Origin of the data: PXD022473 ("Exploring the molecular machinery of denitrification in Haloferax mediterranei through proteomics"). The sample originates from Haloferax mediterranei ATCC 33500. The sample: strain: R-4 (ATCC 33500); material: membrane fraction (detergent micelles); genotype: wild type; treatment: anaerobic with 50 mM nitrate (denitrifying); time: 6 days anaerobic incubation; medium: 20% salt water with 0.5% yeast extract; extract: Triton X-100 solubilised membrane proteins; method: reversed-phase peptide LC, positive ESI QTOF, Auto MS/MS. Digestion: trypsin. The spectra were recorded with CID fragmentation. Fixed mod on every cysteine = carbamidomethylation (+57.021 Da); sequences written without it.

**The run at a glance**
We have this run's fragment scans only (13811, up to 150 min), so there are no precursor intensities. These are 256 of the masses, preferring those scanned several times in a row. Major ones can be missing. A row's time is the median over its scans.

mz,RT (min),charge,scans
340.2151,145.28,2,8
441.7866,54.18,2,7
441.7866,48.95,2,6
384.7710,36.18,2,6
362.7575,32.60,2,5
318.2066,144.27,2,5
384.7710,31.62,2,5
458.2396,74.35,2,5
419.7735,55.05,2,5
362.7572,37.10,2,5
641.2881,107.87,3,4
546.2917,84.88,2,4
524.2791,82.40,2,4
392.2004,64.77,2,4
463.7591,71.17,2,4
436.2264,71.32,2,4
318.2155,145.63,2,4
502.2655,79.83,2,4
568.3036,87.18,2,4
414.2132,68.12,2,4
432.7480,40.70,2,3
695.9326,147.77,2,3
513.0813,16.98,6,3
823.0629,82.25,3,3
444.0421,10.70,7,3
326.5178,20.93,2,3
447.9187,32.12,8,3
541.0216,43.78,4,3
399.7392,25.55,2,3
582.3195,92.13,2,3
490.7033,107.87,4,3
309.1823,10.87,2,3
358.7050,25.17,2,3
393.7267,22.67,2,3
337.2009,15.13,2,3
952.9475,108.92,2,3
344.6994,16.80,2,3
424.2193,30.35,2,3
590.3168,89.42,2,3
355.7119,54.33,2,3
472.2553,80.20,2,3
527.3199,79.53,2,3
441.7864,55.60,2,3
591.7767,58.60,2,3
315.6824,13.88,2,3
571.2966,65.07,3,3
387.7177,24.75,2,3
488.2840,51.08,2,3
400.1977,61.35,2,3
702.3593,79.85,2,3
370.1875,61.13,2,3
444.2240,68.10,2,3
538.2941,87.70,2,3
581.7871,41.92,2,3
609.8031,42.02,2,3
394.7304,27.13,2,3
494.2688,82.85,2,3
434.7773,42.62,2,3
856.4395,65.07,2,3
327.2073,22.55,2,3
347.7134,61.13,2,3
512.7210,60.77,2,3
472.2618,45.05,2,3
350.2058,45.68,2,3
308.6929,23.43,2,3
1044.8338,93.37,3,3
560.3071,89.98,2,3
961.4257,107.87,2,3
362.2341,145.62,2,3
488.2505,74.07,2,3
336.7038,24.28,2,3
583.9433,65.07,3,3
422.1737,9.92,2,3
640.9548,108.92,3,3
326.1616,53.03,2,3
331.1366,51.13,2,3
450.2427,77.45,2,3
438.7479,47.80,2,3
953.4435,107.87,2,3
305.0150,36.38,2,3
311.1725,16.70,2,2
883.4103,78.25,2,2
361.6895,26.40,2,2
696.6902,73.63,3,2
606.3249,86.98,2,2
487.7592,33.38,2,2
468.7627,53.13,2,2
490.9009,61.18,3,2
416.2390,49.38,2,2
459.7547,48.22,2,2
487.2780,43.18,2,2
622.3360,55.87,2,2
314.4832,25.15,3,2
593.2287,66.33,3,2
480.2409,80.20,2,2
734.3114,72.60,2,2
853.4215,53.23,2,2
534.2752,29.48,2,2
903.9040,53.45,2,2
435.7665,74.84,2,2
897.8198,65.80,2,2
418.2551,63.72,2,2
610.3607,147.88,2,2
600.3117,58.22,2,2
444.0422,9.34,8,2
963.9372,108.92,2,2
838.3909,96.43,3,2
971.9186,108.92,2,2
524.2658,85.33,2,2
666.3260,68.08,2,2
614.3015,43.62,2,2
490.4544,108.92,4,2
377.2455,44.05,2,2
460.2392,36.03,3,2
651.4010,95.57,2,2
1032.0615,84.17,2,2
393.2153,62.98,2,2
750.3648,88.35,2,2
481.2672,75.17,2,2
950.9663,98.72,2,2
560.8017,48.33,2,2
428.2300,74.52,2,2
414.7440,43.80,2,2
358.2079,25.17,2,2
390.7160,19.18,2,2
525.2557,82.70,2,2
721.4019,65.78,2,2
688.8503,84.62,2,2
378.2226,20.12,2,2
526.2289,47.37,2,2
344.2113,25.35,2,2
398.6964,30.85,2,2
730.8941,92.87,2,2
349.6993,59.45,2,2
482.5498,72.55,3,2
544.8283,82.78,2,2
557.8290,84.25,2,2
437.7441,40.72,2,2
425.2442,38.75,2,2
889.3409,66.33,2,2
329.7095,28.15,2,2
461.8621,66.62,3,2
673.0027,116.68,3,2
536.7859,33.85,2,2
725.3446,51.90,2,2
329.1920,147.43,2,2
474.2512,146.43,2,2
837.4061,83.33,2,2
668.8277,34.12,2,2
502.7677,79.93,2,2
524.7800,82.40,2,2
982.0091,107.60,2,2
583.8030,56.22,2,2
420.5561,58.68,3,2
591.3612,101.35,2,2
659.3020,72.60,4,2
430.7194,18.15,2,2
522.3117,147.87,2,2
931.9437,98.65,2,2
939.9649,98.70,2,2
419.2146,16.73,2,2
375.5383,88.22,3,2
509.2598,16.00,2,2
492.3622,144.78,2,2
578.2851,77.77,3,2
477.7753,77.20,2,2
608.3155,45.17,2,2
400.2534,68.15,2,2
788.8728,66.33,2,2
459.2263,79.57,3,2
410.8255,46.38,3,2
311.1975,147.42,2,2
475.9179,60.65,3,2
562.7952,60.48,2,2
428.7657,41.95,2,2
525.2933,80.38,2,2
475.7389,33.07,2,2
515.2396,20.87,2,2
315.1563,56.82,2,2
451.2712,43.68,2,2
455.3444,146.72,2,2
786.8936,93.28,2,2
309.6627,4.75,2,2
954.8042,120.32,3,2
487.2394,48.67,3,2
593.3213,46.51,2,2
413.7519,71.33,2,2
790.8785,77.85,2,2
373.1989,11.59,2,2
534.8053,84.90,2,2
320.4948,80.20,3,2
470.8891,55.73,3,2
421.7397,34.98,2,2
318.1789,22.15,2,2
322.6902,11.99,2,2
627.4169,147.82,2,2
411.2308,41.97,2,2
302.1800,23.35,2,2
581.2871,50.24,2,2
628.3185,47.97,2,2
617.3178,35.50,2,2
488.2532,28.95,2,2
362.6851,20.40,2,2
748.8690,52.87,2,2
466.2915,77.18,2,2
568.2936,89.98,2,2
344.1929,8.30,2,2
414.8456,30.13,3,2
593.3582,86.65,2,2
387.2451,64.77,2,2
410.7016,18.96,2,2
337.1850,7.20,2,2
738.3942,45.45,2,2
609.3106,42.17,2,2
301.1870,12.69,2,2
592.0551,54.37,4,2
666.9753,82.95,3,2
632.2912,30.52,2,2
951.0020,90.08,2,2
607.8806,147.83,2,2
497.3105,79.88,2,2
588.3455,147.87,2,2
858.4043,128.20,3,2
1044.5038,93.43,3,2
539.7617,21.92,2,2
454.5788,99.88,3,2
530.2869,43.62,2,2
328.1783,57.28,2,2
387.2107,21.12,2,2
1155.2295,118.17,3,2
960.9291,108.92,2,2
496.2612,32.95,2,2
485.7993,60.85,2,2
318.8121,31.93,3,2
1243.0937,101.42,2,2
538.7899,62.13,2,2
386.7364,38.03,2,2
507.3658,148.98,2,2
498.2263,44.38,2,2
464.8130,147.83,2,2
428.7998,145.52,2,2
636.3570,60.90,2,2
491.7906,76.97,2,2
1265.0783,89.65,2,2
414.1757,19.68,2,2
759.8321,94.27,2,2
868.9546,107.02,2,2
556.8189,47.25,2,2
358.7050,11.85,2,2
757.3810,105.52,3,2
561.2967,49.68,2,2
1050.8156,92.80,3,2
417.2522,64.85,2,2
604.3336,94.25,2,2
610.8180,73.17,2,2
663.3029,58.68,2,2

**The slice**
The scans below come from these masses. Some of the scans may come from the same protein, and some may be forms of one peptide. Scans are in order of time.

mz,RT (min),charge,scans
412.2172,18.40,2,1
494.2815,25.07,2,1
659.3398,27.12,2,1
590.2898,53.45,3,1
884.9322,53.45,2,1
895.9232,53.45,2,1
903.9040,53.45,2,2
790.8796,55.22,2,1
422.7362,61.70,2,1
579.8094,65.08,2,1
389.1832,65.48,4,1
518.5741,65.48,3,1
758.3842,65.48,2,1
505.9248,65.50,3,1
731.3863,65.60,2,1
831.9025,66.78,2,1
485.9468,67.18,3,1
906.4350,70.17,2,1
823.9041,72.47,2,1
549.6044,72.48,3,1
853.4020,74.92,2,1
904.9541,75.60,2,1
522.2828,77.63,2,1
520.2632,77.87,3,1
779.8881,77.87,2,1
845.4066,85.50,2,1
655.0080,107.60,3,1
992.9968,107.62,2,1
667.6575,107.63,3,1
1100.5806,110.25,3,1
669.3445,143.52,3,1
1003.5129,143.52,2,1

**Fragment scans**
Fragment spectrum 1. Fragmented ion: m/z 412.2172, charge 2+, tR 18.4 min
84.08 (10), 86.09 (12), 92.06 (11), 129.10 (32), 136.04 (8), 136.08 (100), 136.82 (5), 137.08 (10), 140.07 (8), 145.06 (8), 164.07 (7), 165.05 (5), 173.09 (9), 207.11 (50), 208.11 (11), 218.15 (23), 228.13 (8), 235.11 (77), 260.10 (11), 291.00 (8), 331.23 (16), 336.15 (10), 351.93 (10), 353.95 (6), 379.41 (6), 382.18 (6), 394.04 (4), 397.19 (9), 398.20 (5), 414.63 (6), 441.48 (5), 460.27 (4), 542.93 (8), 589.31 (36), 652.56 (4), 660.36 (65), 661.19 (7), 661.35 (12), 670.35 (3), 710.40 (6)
Shortlist:
1) YAEEIAK	90%
From: Gas vesicle protein A (gvpA, P23761)
Ions assigned: 84.08 is immonium K-17, 86.09 is immonium L/I, 129.10 is y1-18, 136.08 is immonium Y, 137.08 is immonium Y 13C, 207.11 is a2, 218.15 is y2, 235.11 is b2, 331.23 is y3, 336.15 is a3, 460.27 is y4, 589.31 is y5, 660.36 is y6

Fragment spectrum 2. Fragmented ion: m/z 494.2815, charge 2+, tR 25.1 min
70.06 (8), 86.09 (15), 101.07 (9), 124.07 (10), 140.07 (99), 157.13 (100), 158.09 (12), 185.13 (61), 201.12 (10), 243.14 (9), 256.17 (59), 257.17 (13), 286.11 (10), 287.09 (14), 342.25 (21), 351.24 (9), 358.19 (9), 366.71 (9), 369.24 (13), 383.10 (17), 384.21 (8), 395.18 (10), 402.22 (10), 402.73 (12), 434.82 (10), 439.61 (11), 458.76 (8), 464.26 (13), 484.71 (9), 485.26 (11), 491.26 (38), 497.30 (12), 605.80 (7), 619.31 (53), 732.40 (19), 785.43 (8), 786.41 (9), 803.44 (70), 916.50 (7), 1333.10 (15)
Shortlist:
1) AIALQSTQR	99%
From: Uncharacterized protein (HFX_0293, I3R1C2)
Ions assigned: 86.09 is immonium L/I, 101.07 is immonium Q, 157.13 is a2, 158.09 is y1-17, 185.13 is b2, 256.17 is b3, 351.24 is b4-18, 358.19 is y6-17^2, 366.71 is y6^2, 402.22 is y7^2, 458.76 is y8^2, 491.26 is y4, 619.31 is y5, 732.40 is y6, 785.43 is y7-18, 786.41 is y7-17, 803.44 is y7, 916.50 is y8

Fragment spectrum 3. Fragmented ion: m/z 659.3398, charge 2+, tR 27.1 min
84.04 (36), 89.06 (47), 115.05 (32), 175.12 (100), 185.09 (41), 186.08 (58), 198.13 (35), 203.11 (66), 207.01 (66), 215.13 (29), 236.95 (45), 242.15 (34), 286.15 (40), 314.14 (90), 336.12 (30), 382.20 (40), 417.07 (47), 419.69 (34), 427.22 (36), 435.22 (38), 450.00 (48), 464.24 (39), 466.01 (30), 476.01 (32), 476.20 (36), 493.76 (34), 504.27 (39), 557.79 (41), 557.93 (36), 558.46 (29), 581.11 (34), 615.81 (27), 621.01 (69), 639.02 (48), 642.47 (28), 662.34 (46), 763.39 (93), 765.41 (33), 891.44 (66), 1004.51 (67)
Shortlist:
1) AGGQIQTGTSIER	99%
From: Uncharacterized protein (HFX_0293, I3R1C2)
Ions assigned: 84.04 is immonium E-18, 175.12 is y1, 186.08 is b3, 286.15 is y2-18, 314.14 is b4, 382.20 is y7^2, 427.22 is b5, 493.76 is y9-18^2, 504.27 is y4, 557.79 is y10-18^2, 662.34 is y6, 763.39 is y7, 891.44 is y8, 1004.51 is y9

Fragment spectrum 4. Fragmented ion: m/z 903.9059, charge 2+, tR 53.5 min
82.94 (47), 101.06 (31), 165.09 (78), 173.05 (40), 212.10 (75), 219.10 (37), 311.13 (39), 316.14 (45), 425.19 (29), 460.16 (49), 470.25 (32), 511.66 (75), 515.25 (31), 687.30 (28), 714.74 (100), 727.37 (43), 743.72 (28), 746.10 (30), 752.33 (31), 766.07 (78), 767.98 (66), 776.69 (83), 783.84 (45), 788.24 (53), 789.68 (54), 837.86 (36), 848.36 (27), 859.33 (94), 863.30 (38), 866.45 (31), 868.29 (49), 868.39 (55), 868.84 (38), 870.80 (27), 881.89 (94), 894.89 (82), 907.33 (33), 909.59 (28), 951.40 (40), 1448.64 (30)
Shortlist:
1) IEQAELTAGAEAAPTPEA and a calcium ion in place of two protons (+37.947 Da), position not fixed by the fragments	30%
From: Gas vesicle protein A (gvpA, P23761), if the peptide is right
Ions assigned: 219.10 is y2, 894.89 is p-18^2

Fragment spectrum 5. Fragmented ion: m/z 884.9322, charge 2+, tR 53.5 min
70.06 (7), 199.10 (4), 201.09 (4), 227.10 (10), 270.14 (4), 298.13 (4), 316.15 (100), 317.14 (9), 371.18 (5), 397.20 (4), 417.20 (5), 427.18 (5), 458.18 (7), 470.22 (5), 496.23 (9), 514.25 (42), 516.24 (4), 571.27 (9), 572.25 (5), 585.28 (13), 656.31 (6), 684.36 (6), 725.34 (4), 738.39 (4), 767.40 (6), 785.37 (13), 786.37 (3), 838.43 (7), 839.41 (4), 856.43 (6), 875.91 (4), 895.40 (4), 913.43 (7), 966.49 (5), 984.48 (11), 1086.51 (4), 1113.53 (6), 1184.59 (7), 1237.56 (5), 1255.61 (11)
Shortlist:
1) IEQAELTAGAEAAPTPEA	99%
From: Gas vesicle protein A (gvpA, P23761)
Ions assigned: 70.06 is immonium P, 201.09 is y2-18, 227.10 is internal PE, 316.15 is y3, 417.20 is y4, 458.18 is internal EQAE, 496.23 is y5-18, 514.25 is y5, 571.27 is b5, 585.28 is y6, 656.31 is y7, 684.36 is b6, 767.40 is b7-18, 785.37 is y8, 838.43 is b8-18, 839.41 is b8-17, 856.43 is b8, 875.91 is p-18^2, 895.40 is y10-18, 913.43 is y10, 966.49 is b10-18, 984.48 is y11, 1113.53 is b11, 1184.59 is b12, 1255.61 is b13

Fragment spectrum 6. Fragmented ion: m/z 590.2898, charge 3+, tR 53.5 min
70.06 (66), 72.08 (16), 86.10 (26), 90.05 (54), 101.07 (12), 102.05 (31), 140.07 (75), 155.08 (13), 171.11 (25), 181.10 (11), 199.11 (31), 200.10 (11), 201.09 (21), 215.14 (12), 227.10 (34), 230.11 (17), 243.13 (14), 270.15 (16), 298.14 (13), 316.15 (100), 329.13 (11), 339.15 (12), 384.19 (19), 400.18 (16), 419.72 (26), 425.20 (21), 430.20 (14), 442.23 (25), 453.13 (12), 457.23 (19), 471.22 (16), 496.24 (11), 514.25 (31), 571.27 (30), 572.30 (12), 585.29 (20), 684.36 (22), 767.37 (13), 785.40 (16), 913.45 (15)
The same neutral mass as scan 5, at another charge and at about the same time. Recurring here: that scan's b5, b6, y3, y5 and y6.
Shortlist:
1) IEQAELTAGAEAAPTPEA	99%
From: Gas vesicle protein A (gvpA, P23761)
Ions assigned: 70.06 is immonium P, 86.10 is immonium L/I, 101.07 is immonium Q, 171.11 is internal PT-28, 181.10 is internal PT-18, 199.11 is internal PT, 200.10 is internal QA, 201.09 is y2-18, 215.14 is a2, 227.10 is internal PE, 243.13 is b2, 270.15 is internal APT, 298.14 is y3-18, 316.15 is y3, 425.20 is b4-17, 442.23 is b4, 496.24 is y5-18, 514.25 is y5, 571.27 is b5, 585.29 is y6, 684.36 is b6, 767.37 is y8-18, 785.40 is b7, 913.45 is b9

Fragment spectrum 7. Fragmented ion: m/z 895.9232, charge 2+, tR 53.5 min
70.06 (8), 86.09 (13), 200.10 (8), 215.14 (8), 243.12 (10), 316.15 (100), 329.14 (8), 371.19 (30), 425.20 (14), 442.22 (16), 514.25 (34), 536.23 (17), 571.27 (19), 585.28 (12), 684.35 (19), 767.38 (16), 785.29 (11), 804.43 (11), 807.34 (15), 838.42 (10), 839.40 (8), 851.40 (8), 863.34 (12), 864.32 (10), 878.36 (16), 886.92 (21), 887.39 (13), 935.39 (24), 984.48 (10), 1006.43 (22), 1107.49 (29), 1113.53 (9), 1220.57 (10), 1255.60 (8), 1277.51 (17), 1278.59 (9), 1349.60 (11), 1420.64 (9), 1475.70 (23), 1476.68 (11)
Shortlist: no peptide assigned

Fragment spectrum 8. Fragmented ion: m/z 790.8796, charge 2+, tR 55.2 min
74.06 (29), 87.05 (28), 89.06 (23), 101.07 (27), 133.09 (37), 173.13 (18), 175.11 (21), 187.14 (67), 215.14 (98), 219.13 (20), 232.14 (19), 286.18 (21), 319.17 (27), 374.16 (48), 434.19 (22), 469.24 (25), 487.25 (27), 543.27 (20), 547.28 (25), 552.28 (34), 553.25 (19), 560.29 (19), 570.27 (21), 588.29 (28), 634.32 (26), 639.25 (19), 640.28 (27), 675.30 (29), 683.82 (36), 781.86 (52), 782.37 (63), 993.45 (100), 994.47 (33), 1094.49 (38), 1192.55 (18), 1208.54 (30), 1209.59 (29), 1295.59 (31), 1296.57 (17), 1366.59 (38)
Shortlist:
1) TLASNTPDFSIDSGR	99%
From: Uncharacterized protein (HFX_0293, I3R1C2)
Ions assigned: 74.06 is a1, 187.14 is a2, 215.14 is b2, 232.14 is y2, 286.18 is b3, 319.17 is y3, 434.19 is y4, 469.24 is b5-18, 487.25 is b5, 547.28 is y5, 588.29 is b6, 634.32 is y6, 675.30 is y13-17^2, 683.82 is y13^2, 782.37 is p-17^2, 993.45 is y9, 1208.54 is y11, 1295.59 is y12

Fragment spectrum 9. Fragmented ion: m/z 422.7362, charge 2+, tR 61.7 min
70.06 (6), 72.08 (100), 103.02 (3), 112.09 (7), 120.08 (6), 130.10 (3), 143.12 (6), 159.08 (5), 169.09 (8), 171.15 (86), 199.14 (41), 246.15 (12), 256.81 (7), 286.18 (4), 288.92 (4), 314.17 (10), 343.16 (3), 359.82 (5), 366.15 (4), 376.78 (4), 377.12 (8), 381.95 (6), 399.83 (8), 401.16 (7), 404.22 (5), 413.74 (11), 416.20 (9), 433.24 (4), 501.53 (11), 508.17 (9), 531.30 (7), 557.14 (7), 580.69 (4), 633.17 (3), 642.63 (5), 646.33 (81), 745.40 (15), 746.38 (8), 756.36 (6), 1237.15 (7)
Shortlist:
1) VVDVWAR	90%
From: Gas vesicle protein A (gvpA, P23761)
Ions assigned: 72.08 is immonium V, 112.09 is immonium R-17, 171.15 is a2, 199.14 is b2, 286.18 is a3, 314.17 is b3, 531.30 is y4, 646.33 is y5, 745.40 is y6

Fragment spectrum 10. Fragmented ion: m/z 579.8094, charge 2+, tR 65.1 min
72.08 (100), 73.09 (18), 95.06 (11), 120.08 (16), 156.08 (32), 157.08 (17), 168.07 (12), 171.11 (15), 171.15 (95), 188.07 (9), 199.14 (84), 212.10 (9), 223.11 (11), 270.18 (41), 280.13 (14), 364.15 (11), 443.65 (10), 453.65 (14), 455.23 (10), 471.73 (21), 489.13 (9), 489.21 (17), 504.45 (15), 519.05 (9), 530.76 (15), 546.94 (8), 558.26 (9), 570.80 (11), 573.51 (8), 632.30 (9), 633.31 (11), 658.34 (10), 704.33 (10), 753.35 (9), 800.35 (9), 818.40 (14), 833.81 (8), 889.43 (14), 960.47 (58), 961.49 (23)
Shortlist:
1) VVAASVDTFLH	99%
From: Gas vesicle protein A (gvpA, P23761)
Ions assigned: 72.08 is immonium V, 73.09 is immonium V 13C, 120.08 is immonium F, 156.08 is y1, 171.11 is internal VA, 171.15 is a2, 199.14 is b2, 270.18 is b3, 471.73 is y9-18^2, 570.80 is p-18^2, 632.30 is y5, 818.40 is y7, 889.43 is y8, 960.47 is y9

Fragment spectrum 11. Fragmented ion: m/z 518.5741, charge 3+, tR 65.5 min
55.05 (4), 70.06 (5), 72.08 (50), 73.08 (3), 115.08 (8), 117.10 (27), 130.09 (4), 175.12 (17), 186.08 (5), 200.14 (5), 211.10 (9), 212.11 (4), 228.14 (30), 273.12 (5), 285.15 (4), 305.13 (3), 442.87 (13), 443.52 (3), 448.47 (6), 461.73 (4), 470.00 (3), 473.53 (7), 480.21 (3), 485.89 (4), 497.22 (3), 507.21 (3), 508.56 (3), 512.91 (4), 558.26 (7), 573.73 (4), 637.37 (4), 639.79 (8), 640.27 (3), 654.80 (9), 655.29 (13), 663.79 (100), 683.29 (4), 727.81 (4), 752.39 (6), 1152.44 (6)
Shortlist: unidentified

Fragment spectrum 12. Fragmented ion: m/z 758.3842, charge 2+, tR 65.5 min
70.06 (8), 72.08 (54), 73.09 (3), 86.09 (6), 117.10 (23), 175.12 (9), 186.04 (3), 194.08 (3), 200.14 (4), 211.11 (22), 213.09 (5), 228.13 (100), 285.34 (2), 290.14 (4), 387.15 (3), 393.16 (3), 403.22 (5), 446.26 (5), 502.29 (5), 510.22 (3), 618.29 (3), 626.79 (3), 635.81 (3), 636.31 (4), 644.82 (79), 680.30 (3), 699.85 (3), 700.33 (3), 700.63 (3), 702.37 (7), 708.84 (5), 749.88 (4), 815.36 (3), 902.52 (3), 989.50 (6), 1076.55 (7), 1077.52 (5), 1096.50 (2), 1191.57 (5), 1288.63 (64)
Shortlist:
1) VQPDSSSLAEVLDR	99%
From: Gas vesicle protein A (gvpA, P23761)
Ions assigned: 70.06 is immonium P, 72.08 is immonium V, 73.09 is immonium V 13C, 86.09 is immonium L/I, 175.12 is y1, 200.14 is a2, 211.11 is b2-17, 228.13 is b2, 290.14 is y2, 403.22 is y3, 502.29 is y4, 510.22 is b5-17, 635.81 is y12-18^2, 636.31 is y12-17^2, 644.82 is y12^2, 699.85 is y13-18^2, 700.33 is y13-17^2, 702.37 is y6, 708.84 is y13^2, 749.88 is p-17^2, 989.50 is y9, 1076.55 is y10, 1096.50 is b11-17, 1191.57 is y11, 1288.63 is y12

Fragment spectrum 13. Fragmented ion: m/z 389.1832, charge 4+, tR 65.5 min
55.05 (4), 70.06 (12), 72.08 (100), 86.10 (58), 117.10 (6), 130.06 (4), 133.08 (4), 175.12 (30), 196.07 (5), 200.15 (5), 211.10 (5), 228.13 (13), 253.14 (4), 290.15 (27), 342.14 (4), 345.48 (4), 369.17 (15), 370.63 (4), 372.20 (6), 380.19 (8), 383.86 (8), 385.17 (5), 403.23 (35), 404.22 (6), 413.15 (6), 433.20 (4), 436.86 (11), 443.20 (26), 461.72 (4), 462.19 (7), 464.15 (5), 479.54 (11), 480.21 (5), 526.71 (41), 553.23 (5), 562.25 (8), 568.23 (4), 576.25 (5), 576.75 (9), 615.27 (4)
Shortlist:
1) VQPDSSSLAEVLDR with a calcium ion in place of two protons (+37.947 Da); the site is not settled	40%
From: Gas vesicle protein A (gvpA, P23761), if the peptide is right
Ions assigned: 70.06 is immonium P, 72.08 is immonium V, 86.10 is immonium L/I, 228.13 is b2, 290.15 is y2, 403.23 is y3, 461.72 is y8-18^2, 615.27 is y11^2

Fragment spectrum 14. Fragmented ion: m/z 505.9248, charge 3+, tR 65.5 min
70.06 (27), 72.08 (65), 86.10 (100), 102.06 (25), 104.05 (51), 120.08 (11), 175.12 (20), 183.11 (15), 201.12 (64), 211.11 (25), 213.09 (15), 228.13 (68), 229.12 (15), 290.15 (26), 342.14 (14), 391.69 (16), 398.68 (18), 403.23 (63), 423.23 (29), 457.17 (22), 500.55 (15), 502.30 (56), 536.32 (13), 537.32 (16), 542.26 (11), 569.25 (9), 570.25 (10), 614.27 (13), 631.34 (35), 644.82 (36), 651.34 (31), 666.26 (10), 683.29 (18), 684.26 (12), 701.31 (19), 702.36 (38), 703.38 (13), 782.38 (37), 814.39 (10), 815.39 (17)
The same neutral mass as scan 12, at another charge and at about the same time. Recurring here: scan 12's b2, y1, y2, y3, y4 and y12^2.
Shortlist:
1) VQPDSSSLAEVLDR	99%
From: Gas vesicle protein A (gvpA, P23761)
Ions assigned: 70.06 is immonium P, 72.08 is immonium V, 86.10 is immonium L/I, 102.06 is immonium E, 175.12 is y1, 201.12 is internal SL, 211.11 is b2-17, 228.13 is b2, 290.15 is y2, 403.23 is y3, 502.30 is y4, 614.27 is b6, 631.34 is y5, 644.82 is y12^2, 683.29 is b7-18, 701.31 is b7, 814.39 is b8
Looks chimeric with: EVMDLFTR, 2+, precursor 505.75. Ions: 229.12 is b2, 423.23 is y3, 536.32 is y4, 651.34 is y5, 782.38 is y6

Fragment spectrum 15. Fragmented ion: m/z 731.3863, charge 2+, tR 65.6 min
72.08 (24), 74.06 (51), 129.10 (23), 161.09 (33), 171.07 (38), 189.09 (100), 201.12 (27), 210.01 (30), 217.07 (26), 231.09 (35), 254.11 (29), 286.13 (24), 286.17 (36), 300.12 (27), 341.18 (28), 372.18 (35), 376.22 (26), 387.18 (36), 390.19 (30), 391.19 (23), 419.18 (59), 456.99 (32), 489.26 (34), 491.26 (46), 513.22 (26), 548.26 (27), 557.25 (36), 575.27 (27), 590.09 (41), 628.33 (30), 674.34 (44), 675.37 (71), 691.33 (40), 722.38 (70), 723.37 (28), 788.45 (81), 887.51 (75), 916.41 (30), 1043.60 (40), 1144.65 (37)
Shortlist:
1) TSETGVVLSVVADGK	90%
From: Uncharacterized protein (HFX_0293, I3R1C2)
Ions assigned: 72.08 is immonium V, 74.06 is a1, 129.10 is y1-18, 161.09 is a2, 171.07 is b2-18, 189.09 is b2, 201.12 is internal LS, 231.09 is internal ET, 286.17 is internal SVV, 300.12 is b3-18, 372.18 is y4-18, 387.18 is internal ETGV, 390.19 is y4, 419.18 is b4, 489.26 is y5, 557.25 is b6-18, 575.27 is b6, 674.34 is b7, 675.37 is y7, 722.38 is p-18^2, 788.45 is y8, 887.51 is y9, 1043.60 is y11, 1144.65 is y12

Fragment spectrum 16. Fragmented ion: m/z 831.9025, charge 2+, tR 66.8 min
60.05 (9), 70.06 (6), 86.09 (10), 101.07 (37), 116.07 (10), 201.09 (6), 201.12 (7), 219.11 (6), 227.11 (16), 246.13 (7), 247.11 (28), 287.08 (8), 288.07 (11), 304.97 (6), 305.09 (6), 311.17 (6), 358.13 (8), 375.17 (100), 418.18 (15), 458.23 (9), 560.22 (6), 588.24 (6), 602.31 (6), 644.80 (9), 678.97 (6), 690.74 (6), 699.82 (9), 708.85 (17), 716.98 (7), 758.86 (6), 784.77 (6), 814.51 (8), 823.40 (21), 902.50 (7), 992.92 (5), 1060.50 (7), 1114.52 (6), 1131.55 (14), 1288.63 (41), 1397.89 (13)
Relative to scan 12, the neutral mass is about 147.04 Da heavier. Recurring here: scan 12's y12 and y13^2. Moved by the same mass: scan 12's b2 to 375.17 (b3 here).
Shortlist:
1) M(ox)VQPDSSSLAEVLDR	60%
From: Gas vesicle protein A (gvpA, P23761), if the peptide is right
Ions assigned: 70.06 is immonium P, 101.07 is immonium Q, 201.09 is internal AE, 201.12 is internal SL, 219.11 is a2, 247.11 is b2, 311.17 is b3-64, 375.17 is b3, 708.85 is y13^2, 823.40 is p-17^2, 902.50 is y8, 1288.63 is y12

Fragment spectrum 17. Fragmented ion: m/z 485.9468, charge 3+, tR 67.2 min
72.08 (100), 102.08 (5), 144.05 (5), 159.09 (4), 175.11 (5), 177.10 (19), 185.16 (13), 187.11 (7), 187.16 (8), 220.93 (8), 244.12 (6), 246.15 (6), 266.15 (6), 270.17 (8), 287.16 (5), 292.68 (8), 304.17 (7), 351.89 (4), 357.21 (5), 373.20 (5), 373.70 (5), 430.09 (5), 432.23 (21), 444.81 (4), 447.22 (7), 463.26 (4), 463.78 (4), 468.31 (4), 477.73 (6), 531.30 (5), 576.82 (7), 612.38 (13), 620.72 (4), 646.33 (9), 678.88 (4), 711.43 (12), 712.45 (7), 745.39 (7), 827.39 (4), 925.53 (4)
Against scan 9, the neutral mass is about 611.36 Da heavier. Recurring here: that scan's y4, y5 and y6. Shifted by that mass: scan 9's b3 to 925.53 (b9 here).
Shortlist:
1) VLDKGVVVDVWAR	99%
From: Gas vesicle protein A (gvpA, P23761)
Ions assigned: 72.08 is immonium V, 159.09 is immonium W, 185.16 is a2, 246.15 is y2, 357.21 is internal LDK, 373.20 is y6^2, 432.23 is y3, 463.26 is y8-18^2, 531.30 is y4, 612.38 is b6, 646.33 is y5, 678.88 is y12^2, 711.43 is b7, 745.39 is y6, 925.53 is b9

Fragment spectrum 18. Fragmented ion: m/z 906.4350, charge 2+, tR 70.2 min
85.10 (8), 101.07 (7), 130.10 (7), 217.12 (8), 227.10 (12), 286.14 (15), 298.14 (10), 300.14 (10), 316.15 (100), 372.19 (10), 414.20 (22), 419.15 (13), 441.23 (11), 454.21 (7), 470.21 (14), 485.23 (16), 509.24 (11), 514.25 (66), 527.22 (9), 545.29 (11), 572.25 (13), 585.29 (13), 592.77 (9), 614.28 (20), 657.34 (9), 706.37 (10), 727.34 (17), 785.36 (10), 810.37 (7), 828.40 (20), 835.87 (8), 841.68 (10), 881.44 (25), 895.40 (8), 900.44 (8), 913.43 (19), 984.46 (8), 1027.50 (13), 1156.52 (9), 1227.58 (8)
Relative to scan 5, the neutral mass is about 43.01 Da heavier. Recurring here: scan 5's y3, y5, y6, y8, y10 and y11. Shifted by that mass: that scan's b5 to 614.28, b12 to 1227.58.
Shortlist:
1) (carb)-IEQAELTAGAEAAPTPEA	85%
From: Gas vesicle protein A (gvpA, P23761)
Ions assigned: 227.10 is internal PE, 286.14 is b2, 298.14 is y3-18, 316.15 is y3, 414.20 is b3, 485.23 is b4, 514.25 is y5, 585.29 is y6, 614.28 is b5, 785.36 is y8, 828.40 is b7, 881.44 is b8-18, 895.40 is y10-18, 913.43 is y10, 984.46 is y11, 1027.50 is b10, 1227.58 is b12

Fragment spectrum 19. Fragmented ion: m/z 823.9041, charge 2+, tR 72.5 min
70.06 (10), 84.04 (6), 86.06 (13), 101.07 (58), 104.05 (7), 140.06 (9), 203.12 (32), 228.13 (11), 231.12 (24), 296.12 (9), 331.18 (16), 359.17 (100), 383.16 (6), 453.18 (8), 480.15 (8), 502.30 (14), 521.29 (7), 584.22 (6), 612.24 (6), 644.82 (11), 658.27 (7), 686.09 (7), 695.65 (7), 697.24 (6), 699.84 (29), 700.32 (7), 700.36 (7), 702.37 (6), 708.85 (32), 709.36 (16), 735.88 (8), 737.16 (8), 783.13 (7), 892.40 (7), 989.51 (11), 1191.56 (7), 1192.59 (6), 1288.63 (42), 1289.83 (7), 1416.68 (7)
Relative to scan 12, the neutral mass is about 131.04 Da heavier. The peaks in common include that scan's y4, y6, y9, y11, y12, y12^2 and y13^2. Shifted by that mass: scan 12's b2 to 359.17 (b3 here).
Shortlist:
1) MVQPDSSSLAEVLDR	90%
From: Gas vesicle protein A (gvpA, P23761)
Ions assigned: 70.06 is immonium P, 84.04 is immonium E-18, 101.07 is immonium Q, 104.05 is immonium M, 203.12 is a2, 231.12 is b2, 331.18 is a3, 359.17 is b3, 502.30 is y4, 644.82 is y12^2, 699.84 is y13-18^2, 700.32 is y13-17^2, 702.37 is y6, 708.85 is y13^2, 989.51 is y9, 1191.56 is y11, 1288.63 is y12, 1416.68 is y13

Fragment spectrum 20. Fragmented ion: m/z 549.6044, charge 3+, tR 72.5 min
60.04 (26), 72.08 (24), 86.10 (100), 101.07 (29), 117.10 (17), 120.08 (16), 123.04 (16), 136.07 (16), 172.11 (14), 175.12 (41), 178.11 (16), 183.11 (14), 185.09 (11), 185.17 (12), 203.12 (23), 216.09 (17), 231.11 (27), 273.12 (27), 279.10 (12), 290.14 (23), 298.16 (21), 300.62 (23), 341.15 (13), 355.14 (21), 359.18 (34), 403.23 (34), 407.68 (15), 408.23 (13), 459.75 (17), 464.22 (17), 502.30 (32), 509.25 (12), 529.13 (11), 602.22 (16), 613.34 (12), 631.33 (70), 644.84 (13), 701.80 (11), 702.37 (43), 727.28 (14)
Same neutral mass as scan 19, at another charge and at about the same time. Shared peaks include scan 19's b2, b3, y4 and y6.
Shortlist:
1) MVQPDSSSLAEVLDR	99%
From: Gas vesicle protein A (gvpA, P23761)
Ions assigned: 72.08 is immonium V, 86.10 is immonium L/I, 101.07 is immonium Q, 175.12 is y1, 203.12 is a2, 231.11 is b2, 273.12 is y2-17, 290.14 is y2, 359.18 is b3, 403.23 is y3, 408.23 is y7^2, 502.30 is y4, 613.34 is y5-18, 631.33 is y5, 702.37 is y6

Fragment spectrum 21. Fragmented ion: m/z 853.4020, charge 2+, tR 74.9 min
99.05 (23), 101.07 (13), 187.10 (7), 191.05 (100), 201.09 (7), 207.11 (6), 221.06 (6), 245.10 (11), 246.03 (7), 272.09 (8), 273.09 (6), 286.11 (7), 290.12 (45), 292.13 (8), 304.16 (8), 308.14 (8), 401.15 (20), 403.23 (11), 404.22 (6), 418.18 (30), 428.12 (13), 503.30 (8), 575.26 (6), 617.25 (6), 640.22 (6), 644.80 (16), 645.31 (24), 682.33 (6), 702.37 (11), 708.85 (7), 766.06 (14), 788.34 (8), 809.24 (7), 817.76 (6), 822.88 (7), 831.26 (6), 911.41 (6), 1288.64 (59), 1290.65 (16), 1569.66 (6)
Shortlist:
1) (carb)-M(ox)VQPDSSSLAEVLDR	40%
From: Gas vesicle protein A (gvpA, P23761), if the peptide is right
Ions assigned: 191.05 is b1, 290.12 is b2, 401.15 is b3-17, 403.23 is y3, 418.18 is b3, 702.37 is y6, 708.85 is y13^2, 1288.64 is y12

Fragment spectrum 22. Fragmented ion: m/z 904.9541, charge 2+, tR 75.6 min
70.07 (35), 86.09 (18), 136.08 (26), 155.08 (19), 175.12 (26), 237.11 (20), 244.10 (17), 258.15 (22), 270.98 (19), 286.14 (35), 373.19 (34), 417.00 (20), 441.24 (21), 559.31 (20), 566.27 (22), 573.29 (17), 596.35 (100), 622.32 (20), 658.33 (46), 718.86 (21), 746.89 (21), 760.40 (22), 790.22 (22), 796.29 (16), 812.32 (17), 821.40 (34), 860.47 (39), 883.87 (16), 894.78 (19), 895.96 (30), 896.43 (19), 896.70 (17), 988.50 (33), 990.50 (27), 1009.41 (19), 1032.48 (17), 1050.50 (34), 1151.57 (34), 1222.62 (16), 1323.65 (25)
Shortlist:
1) DGLSLTAYQTYPGGPLR	90%
From: Uncharacterized protein (HFX_0293, I3R1C2)
Ions assigned: 70.07 is immonium P, 86.09 is immonium L/I, 136.08 is immonium Y, 155.08 is internal PG, 175.12 is y1, 286.14 is b3, 596.35 is y6, 658.33 is b7, 821.40 is b8, 860.47 is y8, 895.96 is p-18^2, 896.43 is p-17^2, 988.50 is y9, 1032.48 is b10-18, 1050.50 is b10, 1151.57 is y10, 1222.62 is y11, 1323.65 is y12

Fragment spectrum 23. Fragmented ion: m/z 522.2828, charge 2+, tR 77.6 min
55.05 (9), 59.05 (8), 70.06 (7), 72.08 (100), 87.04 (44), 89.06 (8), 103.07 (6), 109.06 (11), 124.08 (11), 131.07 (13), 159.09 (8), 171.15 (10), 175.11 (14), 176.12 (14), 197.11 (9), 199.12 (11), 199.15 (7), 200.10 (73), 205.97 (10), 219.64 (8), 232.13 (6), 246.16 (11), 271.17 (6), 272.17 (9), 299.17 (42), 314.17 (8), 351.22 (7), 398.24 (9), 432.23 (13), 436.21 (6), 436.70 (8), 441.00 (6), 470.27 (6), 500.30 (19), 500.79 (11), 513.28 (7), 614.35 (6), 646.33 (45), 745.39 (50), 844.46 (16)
Relative to scan 9, the neutral mass is about 199.09 Da heavier. Shared peaks include that scan's y5 and y6. Moved by the same mass: scan 9's b2 to 398.24 (b4 here).
Shortlist:
1) (carb)-GVVVDVWAR	85%
From: Gas vesicle protein A (gvpA, P23761)
Ions assigned: 72.08 is immonium V, 159.09 is immonium W, 200.10 is b2, 246.16 is y2, 271.17 is a3, 299.17 is b3, 314.17 is internal VVD, 398.24 is b4, 432.23 is y3, 513.28 is p-18^2, 646.33 is y5, 745.39 is y6, 844.46 is y7

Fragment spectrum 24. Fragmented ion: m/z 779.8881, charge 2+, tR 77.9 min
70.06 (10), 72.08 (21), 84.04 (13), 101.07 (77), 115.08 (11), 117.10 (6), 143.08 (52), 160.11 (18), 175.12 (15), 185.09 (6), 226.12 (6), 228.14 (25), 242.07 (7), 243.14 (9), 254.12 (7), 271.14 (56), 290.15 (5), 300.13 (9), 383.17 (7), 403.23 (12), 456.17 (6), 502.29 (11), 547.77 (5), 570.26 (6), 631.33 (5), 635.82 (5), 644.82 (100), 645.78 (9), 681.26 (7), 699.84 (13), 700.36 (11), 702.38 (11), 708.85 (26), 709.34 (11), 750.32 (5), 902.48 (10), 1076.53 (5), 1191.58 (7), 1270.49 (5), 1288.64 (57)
Relative to scan 12, the neutral mass is about 43.01 Da heavier. Recurring here: scan 12's y1, y3, y4, y6, y11, y12, y12^2 and y13^2. Moved by the same mass: that scan's b2 to 271.14.
Shortlist:
1) (carb)-VQPDSSSLAEVLDR	85%
From: Gas vesicle protein A (gvpA, P23761)
Ions assigned: 70.06 is immonium P, 72.08 is immonium V, 84.04 is immonium E-18, 101.07 is immonium Q, 143.08 is b1, 175.12 is y1, 226.12 is internal QP, 243.14 is a2, 254.12 is b2-17, 271.14 is b2, 290.15 is y2, 403.23 is y3, 502.29 is y4, 570.26 is b5, 631.33 is y5, 635.82 is y12-18^2, 644.82 is y12^2, 699.84 is y13-18^2, 702.38 is y6, 708.85 is y13^2, 902.48 is y8, 1191.58 is y11, 1288.64 is y12

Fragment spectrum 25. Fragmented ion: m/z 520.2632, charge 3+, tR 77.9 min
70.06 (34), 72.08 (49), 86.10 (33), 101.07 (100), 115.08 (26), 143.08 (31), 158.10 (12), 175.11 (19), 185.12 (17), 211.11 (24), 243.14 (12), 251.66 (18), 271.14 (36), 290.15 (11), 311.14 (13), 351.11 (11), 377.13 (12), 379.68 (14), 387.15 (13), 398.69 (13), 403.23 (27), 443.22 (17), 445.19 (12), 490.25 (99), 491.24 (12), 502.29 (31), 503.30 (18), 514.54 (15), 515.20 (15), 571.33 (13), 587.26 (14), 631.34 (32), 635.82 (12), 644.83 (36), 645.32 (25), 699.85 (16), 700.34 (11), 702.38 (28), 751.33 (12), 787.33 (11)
The same neutral mass as scan 24, in a different charge state and at about the same time. Shared peaks include scan 24's b1, b2, y2, y3, y4, y5, y6 and y12^2.
Shortlist:
1) (carb)-VQPDSSSLAEVLDR	80%
From: Gas vesicle protein A (gvpA, P23761), if the peptide is right
Ions assigned: 70.06 is immonium P, 72.08 is immonium V, 86.10 is immonium L/I, 101.07 is immonium Q, 143.08 is b1, 243.14 is y4-17^2, 251.66 is y4^2, 271.14 is b2, 290.15 is y2, 377.13 is internal DSSS, 387.15 is internal PDSS, 403.23 is y3, 502.29 is y4, 587.26 is internal PDSSSL, 631.34 is y5, 635.82 is y12-18^2, 644.83 is y12^2, 699.85 is y13-18^2, 700.34 is y13-17^2, 702.38 is y6

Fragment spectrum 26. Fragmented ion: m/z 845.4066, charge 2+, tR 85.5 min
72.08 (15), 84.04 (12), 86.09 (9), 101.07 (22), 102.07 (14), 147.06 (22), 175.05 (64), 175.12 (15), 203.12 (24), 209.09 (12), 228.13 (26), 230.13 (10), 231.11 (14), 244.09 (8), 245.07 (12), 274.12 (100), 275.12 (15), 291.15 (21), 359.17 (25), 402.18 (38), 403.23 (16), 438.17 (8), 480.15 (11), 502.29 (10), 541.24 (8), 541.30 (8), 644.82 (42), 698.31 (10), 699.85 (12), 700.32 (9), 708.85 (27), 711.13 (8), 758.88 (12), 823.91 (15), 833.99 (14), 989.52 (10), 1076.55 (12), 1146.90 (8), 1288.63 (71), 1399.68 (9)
Relative to scan 19, this peptide measures about 43.01 Da heavier. Recurring here: scan 19's y4, y9, y12, y12^2 and y13^2. Shifted by that mass: scan 19's b2 to 274.12, b3 to 402.18.
Shortlist:
1) (carb)-MVQPDSSSLAEVLDR	90%
From: Gas vesicle protein A (gvpA, P23761)
Ions assigned: 72.08 is immonium V, 84.04 is immonium E-18, 147.06 is a1, 175.05 is b1, 175.12 is y1, 228.13 is internal VQ, 274.12 is b2, 402.18 is b3, 403.23 is y3, 502.29 is y4, 644.82 is y12^2, 699.85 is y13-18^2, 700.32 is y13-17^2, 708.85 is y13^2, 989.52 is y9, 1076.55 is y10, 1288.63 is y12, 1399.68 is y13-17

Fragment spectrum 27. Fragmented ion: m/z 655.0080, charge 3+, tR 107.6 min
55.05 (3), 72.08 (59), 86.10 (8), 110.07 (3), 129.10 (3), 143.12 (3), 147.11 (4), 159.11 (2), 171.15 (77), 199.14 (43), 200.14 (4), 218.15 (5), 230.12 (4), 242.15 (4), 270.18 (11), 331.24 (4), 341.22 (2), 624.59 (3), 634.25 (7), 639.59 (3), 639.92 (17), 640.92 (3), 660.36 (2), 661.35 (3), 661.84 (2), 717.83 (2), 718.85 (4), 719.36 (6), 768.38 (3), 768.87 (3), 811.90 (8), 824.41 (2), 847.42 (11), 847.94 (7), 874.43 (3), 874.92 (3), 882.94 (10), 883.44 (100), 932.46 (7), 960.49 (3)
Against scan 10, the neutral mass is about 804.40 Da heavier. Recurring here: scan 10's b2 and b3. Shifted by that mass: scan 10's y1 to 960.49 (y8 here).
Shortlist:
1) VVAASVDTFLHYAEEIAK	99%
From: Gas vesicle protein A (gvpA, P23761)
Ions assigned: 72.08 is immonium V, 86.10 is immonium L/I, 110.07 is immonium H, 147.11 is y1, 171.15 is a2, 199.14 is b2, 200.14 is y2-18, 218.15 is y2, 242.15 is internal VAA, 270.18 is b3, 331.24 is y3, 341.22 is b4, 660.36 is y6, 661.35 is y11^2, 718.85 is y12^2, 719.36 is y12^2 13C, 768.38 is y13^2, 811.90 is y14^2, 847.42 is y15^2, 874.43 is y16-17^2, 882.94 is y16^2, 932.46 is y17^2, 960.49 is y8

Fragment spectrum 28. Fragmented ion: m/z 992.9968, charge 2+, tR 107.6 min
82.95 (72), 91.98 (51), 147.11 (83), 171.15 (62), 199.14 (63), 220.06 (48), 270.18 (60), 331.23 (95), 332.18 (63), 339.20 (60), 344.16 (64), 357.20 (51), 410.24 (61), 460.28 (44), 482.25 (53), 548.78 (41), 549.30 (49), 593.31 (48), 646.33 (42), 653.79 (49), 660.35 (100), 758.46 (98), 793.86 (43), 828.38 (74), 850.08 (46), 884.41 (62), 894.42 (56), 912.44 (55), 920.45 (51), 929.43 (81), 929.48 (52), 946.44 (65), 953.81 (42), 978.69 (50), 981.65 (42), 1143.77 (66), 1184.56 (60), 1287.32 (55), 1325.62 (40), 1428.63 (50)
Shortlist:
1) VVAASVDTFLHYAEEIAK and a sodium ion in place of a proton (+21.982 Da), position not fixed by the fragments	40%
From: Gas vesicle protein A (gvpA, P23761), if the peptide is right
Ions assigned: 147.11 is y1, 171.15 is a2, 199.14 is b2, 270.18 is b3, 331.23 is y3, 410.24 is b5-18, 460.28 is y4, 660.35 is y6, 884.41 is b16^2, 894.42 is b9-18, 912.44 is b9, 1325.62 is b12

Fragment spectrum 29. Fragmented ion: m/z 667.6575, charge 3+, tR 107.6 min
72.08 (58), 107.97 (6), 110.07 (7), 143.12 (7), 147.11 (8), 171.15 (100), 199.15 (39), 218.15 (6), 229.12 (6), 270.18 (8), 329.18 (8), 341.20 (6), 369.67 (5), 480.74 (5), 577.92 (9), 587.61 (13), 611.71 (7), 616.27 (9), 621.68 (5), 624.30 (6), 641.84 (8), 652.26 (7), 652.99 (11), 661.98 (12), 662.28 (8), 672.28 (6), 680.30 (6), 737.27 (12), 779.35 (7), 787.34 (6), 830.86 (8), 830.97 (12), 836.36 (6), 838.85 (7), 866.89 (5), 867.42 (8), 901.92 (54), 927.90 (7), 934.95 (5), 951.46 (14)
Shortlist:
1) VVAASVDTFLHYAEEIAK plus a calcium ion in place of two protons (+37.947 Da), site not determined	40%
From: Gas vesicle protein A (gvpA, P23761), if the peptide is right
Ions assigned: 72.08 is immonium V, 147.11 is y1, 171.15 is a2, 199.15 is b2, 218.15 is y2, 270.18 is b3, 329.18 is internal VAAS, 480.74 is y8^2, 661.98 is p-17^3, 662.28 is b7-18, 680.30 is b7, 901.92 is y16^2, 951.46 is y17^2

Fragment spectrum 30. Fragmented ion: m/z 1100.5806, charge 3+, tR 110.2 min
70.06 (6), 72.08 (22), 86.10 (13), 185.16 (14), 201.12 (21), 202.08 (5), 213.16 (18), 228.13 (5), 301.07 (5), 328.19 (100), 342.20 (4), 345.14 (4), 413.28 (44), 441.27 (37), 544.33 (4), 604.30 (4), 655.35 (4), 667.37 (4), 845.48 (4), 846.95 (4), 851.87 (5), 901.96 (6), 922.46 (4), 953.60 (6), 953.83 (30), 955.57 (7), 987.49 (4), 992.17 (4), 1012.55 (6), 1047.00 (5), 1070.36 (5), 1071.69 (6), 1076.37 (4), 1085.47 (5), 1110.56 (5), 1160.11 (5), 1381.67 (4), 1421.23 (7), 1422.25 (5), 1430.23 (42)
Shortlist:
1) VLDIPESNLVQATVESQHVDLGPSLDLAALR	60%
From: Uncharacterized protein (HFX_0293, I3R1C2), if the peptide is right
Ions assigned: 70.06 is immonium P, 72.08 is immonium V, 86.10 is immonium L/I, 185.16 is a2, 201.12 is internal TV, 213.16 is b2, 228.13 is internal NL, 328.19 is b3, 413.28 is a4, 441.27 is b4, 667.37 is b6, 901.96 is y17-18^2, 955.57 is y9, 1110.56 is y21^2, 1160.11 is y22^2, 1421.23 is y27-18^2, 1430.23 is y27^2

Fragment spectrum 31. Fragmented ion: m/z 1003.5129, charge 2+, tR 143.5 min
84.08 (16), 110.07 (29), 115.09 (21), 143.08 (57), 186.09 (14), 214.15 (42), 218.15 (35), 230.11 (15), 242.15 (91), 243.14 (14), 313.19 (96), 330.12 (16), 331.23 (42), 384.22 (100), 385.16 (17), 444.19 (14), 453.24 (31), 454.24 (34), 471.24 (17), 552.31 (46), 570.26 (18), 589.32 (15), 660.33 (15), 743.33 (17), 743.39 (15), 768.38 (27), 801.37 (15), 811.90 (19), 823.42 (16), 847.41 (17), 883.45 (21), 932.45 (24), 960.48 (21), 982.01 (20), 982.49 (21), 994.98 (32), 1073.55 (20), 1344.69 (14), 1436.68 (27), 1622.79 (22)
Relative to scan 27, the neutral mass is about 43.01 Da heavier. Recurring here: scan 27's y2, y3, y8, y13^2, y14^2 and y15^2. Shifted by that mass: scan 27's b2 to 242.15, b3 to 313.19, b4 to 384.22.
Shortlist:
1) (carb)-VVAASVDTFLHYAEEIAK	90%
From: Gas vesicle protein A (gvpA, P23761)
Ions assigned: 115.09 is a1, 143.08 is b1, 214.15 is a2, 218.15 is y2, 242.15 is b2, 313.19 is b3, 331.23 is y3, 384.22 is b4, 453.24 is b5-18, 552.31 is b6-18, 589.32 is y5, 768.38 is y13^2, 811.90 is y14^2, 823.42 is y7, 847.41 is y15^2, 960.48 is y8, 994.98 is p-17^2, 1073.55 is y9, 1436.68 is y12, 1622.79 is y14

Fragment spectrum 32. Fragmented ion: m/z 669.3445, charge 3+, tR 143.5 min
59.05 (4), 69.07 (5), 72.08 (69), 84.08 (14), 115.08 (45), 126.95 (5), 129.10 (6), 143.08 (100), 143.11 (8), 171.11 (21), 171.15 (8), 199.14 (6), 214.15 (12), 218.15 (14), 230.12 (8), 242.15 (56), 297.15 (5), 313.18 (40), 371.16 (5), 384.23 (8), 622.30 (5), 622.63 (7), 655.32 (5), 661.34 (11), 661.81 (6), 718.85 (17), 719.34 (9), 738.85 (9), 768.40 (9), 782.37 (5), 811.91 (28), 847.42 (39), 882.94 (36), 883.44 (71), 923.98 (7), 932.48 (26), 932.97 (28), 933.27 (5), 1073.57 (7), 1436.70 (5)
The same neutral mass as scan 31, at another charge and at about the same time. Shared peaks include that scan's b3, b4, y2, y9, y12, y13^2, y14^2 and y15^2.
Shortlist:
1) (carb)-VVAASVDTFLHYAEEIAK	80%
From: Gas vesicle protein A (gvpA, P23761), if the peptide is right
Ions assigned: 72.08 is immonium V, 115.08 is a1, 143.08 is b1, 171.11 is internal VA, 218.15 is y2, 242.15 is b2, 313.18 is b3, 384.23 is b4, 661.34 is y11^2, 718.85 is y12^2, 768.40 is y13^2, 811.91 is y14^2, 847.42 is y15^2, 882.94 is y16^2, 883.44 is y16^2 13C, 923.98 is y17-17^2, 932.48 is y17^2, 1073.57 is y9, 1436.70 is y12

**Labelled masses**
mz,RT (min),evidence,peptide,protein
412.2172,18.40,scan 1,YAEEIAK,gvpA
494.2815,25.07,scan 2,AIALQSTQR,Uncharacterized protein (I3R1C2)
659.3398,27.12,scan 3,AGGQIQTGTSIER,Uncharacterized protein (I3R1C2)
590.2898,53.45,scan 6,IEQAELTAGAEAAPTPEA,gvpA
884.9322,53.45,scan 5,IEQAELTAGAEAAPTPEA,gvpA
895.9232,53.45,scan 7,not assigned,-
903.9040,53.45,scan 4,IEQAELTAGAEAAPTPEA + a calcium ion in place of two protons (+37.947 Da) (site open) (only a guess),"gvpA, if the peptide is right"
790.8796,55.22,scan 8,TLASNTPDFSIDSGR,Uncharacterized protein (I3R1C2)
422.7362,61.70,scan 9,VVDVWAR,gvpA
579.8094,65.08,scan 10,VVAASVDTFLH,gvpA
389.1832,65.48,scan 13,VQPDSSSLAEVLDR with a calcium ion in place of two protons (+37.947 Da); the site is not settled (only a guess),"gvpA, if the peptide is right"
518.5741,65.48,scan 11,not assigned,-
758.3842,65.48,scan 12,VQPDSSSLAEVLDR,gvpA
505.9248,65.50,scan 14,VQPDSSSLAEVLDR,gvpA
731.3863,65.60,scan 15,TSETGVVLSVVADGK,Uncharacterized protein (I3R1C2)
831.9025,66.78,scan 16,M(ox)VQPDSSSLAEVLDR (uncertain),"gvpA, if the peptide is right"
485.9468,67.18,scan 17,VLDKGVVVDVWAR,gvpA
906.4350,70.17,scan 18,(carb)-IEQAELTAGAEAAPTPEA,gvpA
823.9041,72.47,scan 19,MVQPDSSSLAEVLDR,gvpA
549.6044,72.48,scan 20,MVQPDSSSLAEVLDR,gvpA
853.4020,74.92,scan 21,(carb)-M(ox)VQPDSSSLAEVLDR (only a guess),"gvpA, if the peptide is right"
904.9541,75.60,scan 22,DGLSLTAYQTYPGGPLR,Uncharacterized protein (I3R1C2)
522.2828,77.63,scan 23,(carb)-GVVVDVWAR,gvpA
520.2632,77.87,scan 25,(carb)-VQPDSSSLAEVLDR (uncertain),"gvpA, if the peptide is right"
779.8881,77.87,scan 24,(carb)-VQPDSSSLAEVLDR,gvpA
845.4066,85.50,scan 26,(carb)-MVQPDSSSLAEVLDR,gvpA
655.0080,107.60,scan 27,VVAASVDTFLHYAEEIAK,gvpA
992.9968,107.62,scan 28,VVAASVDTFLHYAEEIAK with a sodium ion in place of a proton (+21.982 Da); the site is not settled (only a guess),"gvpA, if the peptide is right"
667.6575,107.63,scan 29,"VVAASVDTFLHYAEEIAK and a calcium ion in place of two protons (+37.947 Da), position not fixed by the fragments (only a guess)","gvpA, if the peptide is right"
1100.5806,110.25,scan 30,VLDIPESNLVQATVESQHVDLGPSLDLAALR (uncertain),"Uncharacterized protein (I3R1C2), if the peptide is right"
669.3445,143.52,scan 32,(carb)-VVAASVDTFLHYAEEIAK (uncertain),"gvpA, if the peptide is right"
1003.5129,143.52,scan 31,(carb)-VVAASVDTFLHYAEEIAK,gvpA

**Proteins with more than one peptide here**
- Scans 1, 5, 6, 9, 10, 12, 14, 17, 18, 19, 20, 23, 24, 26, 27 and 31: 9 peptides of Gas vesicle protein A (gvpA, P23761). These scans cover residues 1-28 and 43-78 of its 78 residues. Scans 4, 13, 16, 21, 25, 28, 29 and 32 may belong here too.
- Scans 2, 3, 8, 15 and 22: 5 peptides of Uncharacterized protein (HFX_0293, I3R1C2). These scans cover residues 84-96, 121-129, 168-182, 218-232 and 330-346 of its 442 residues. Scan 30 may belong here too.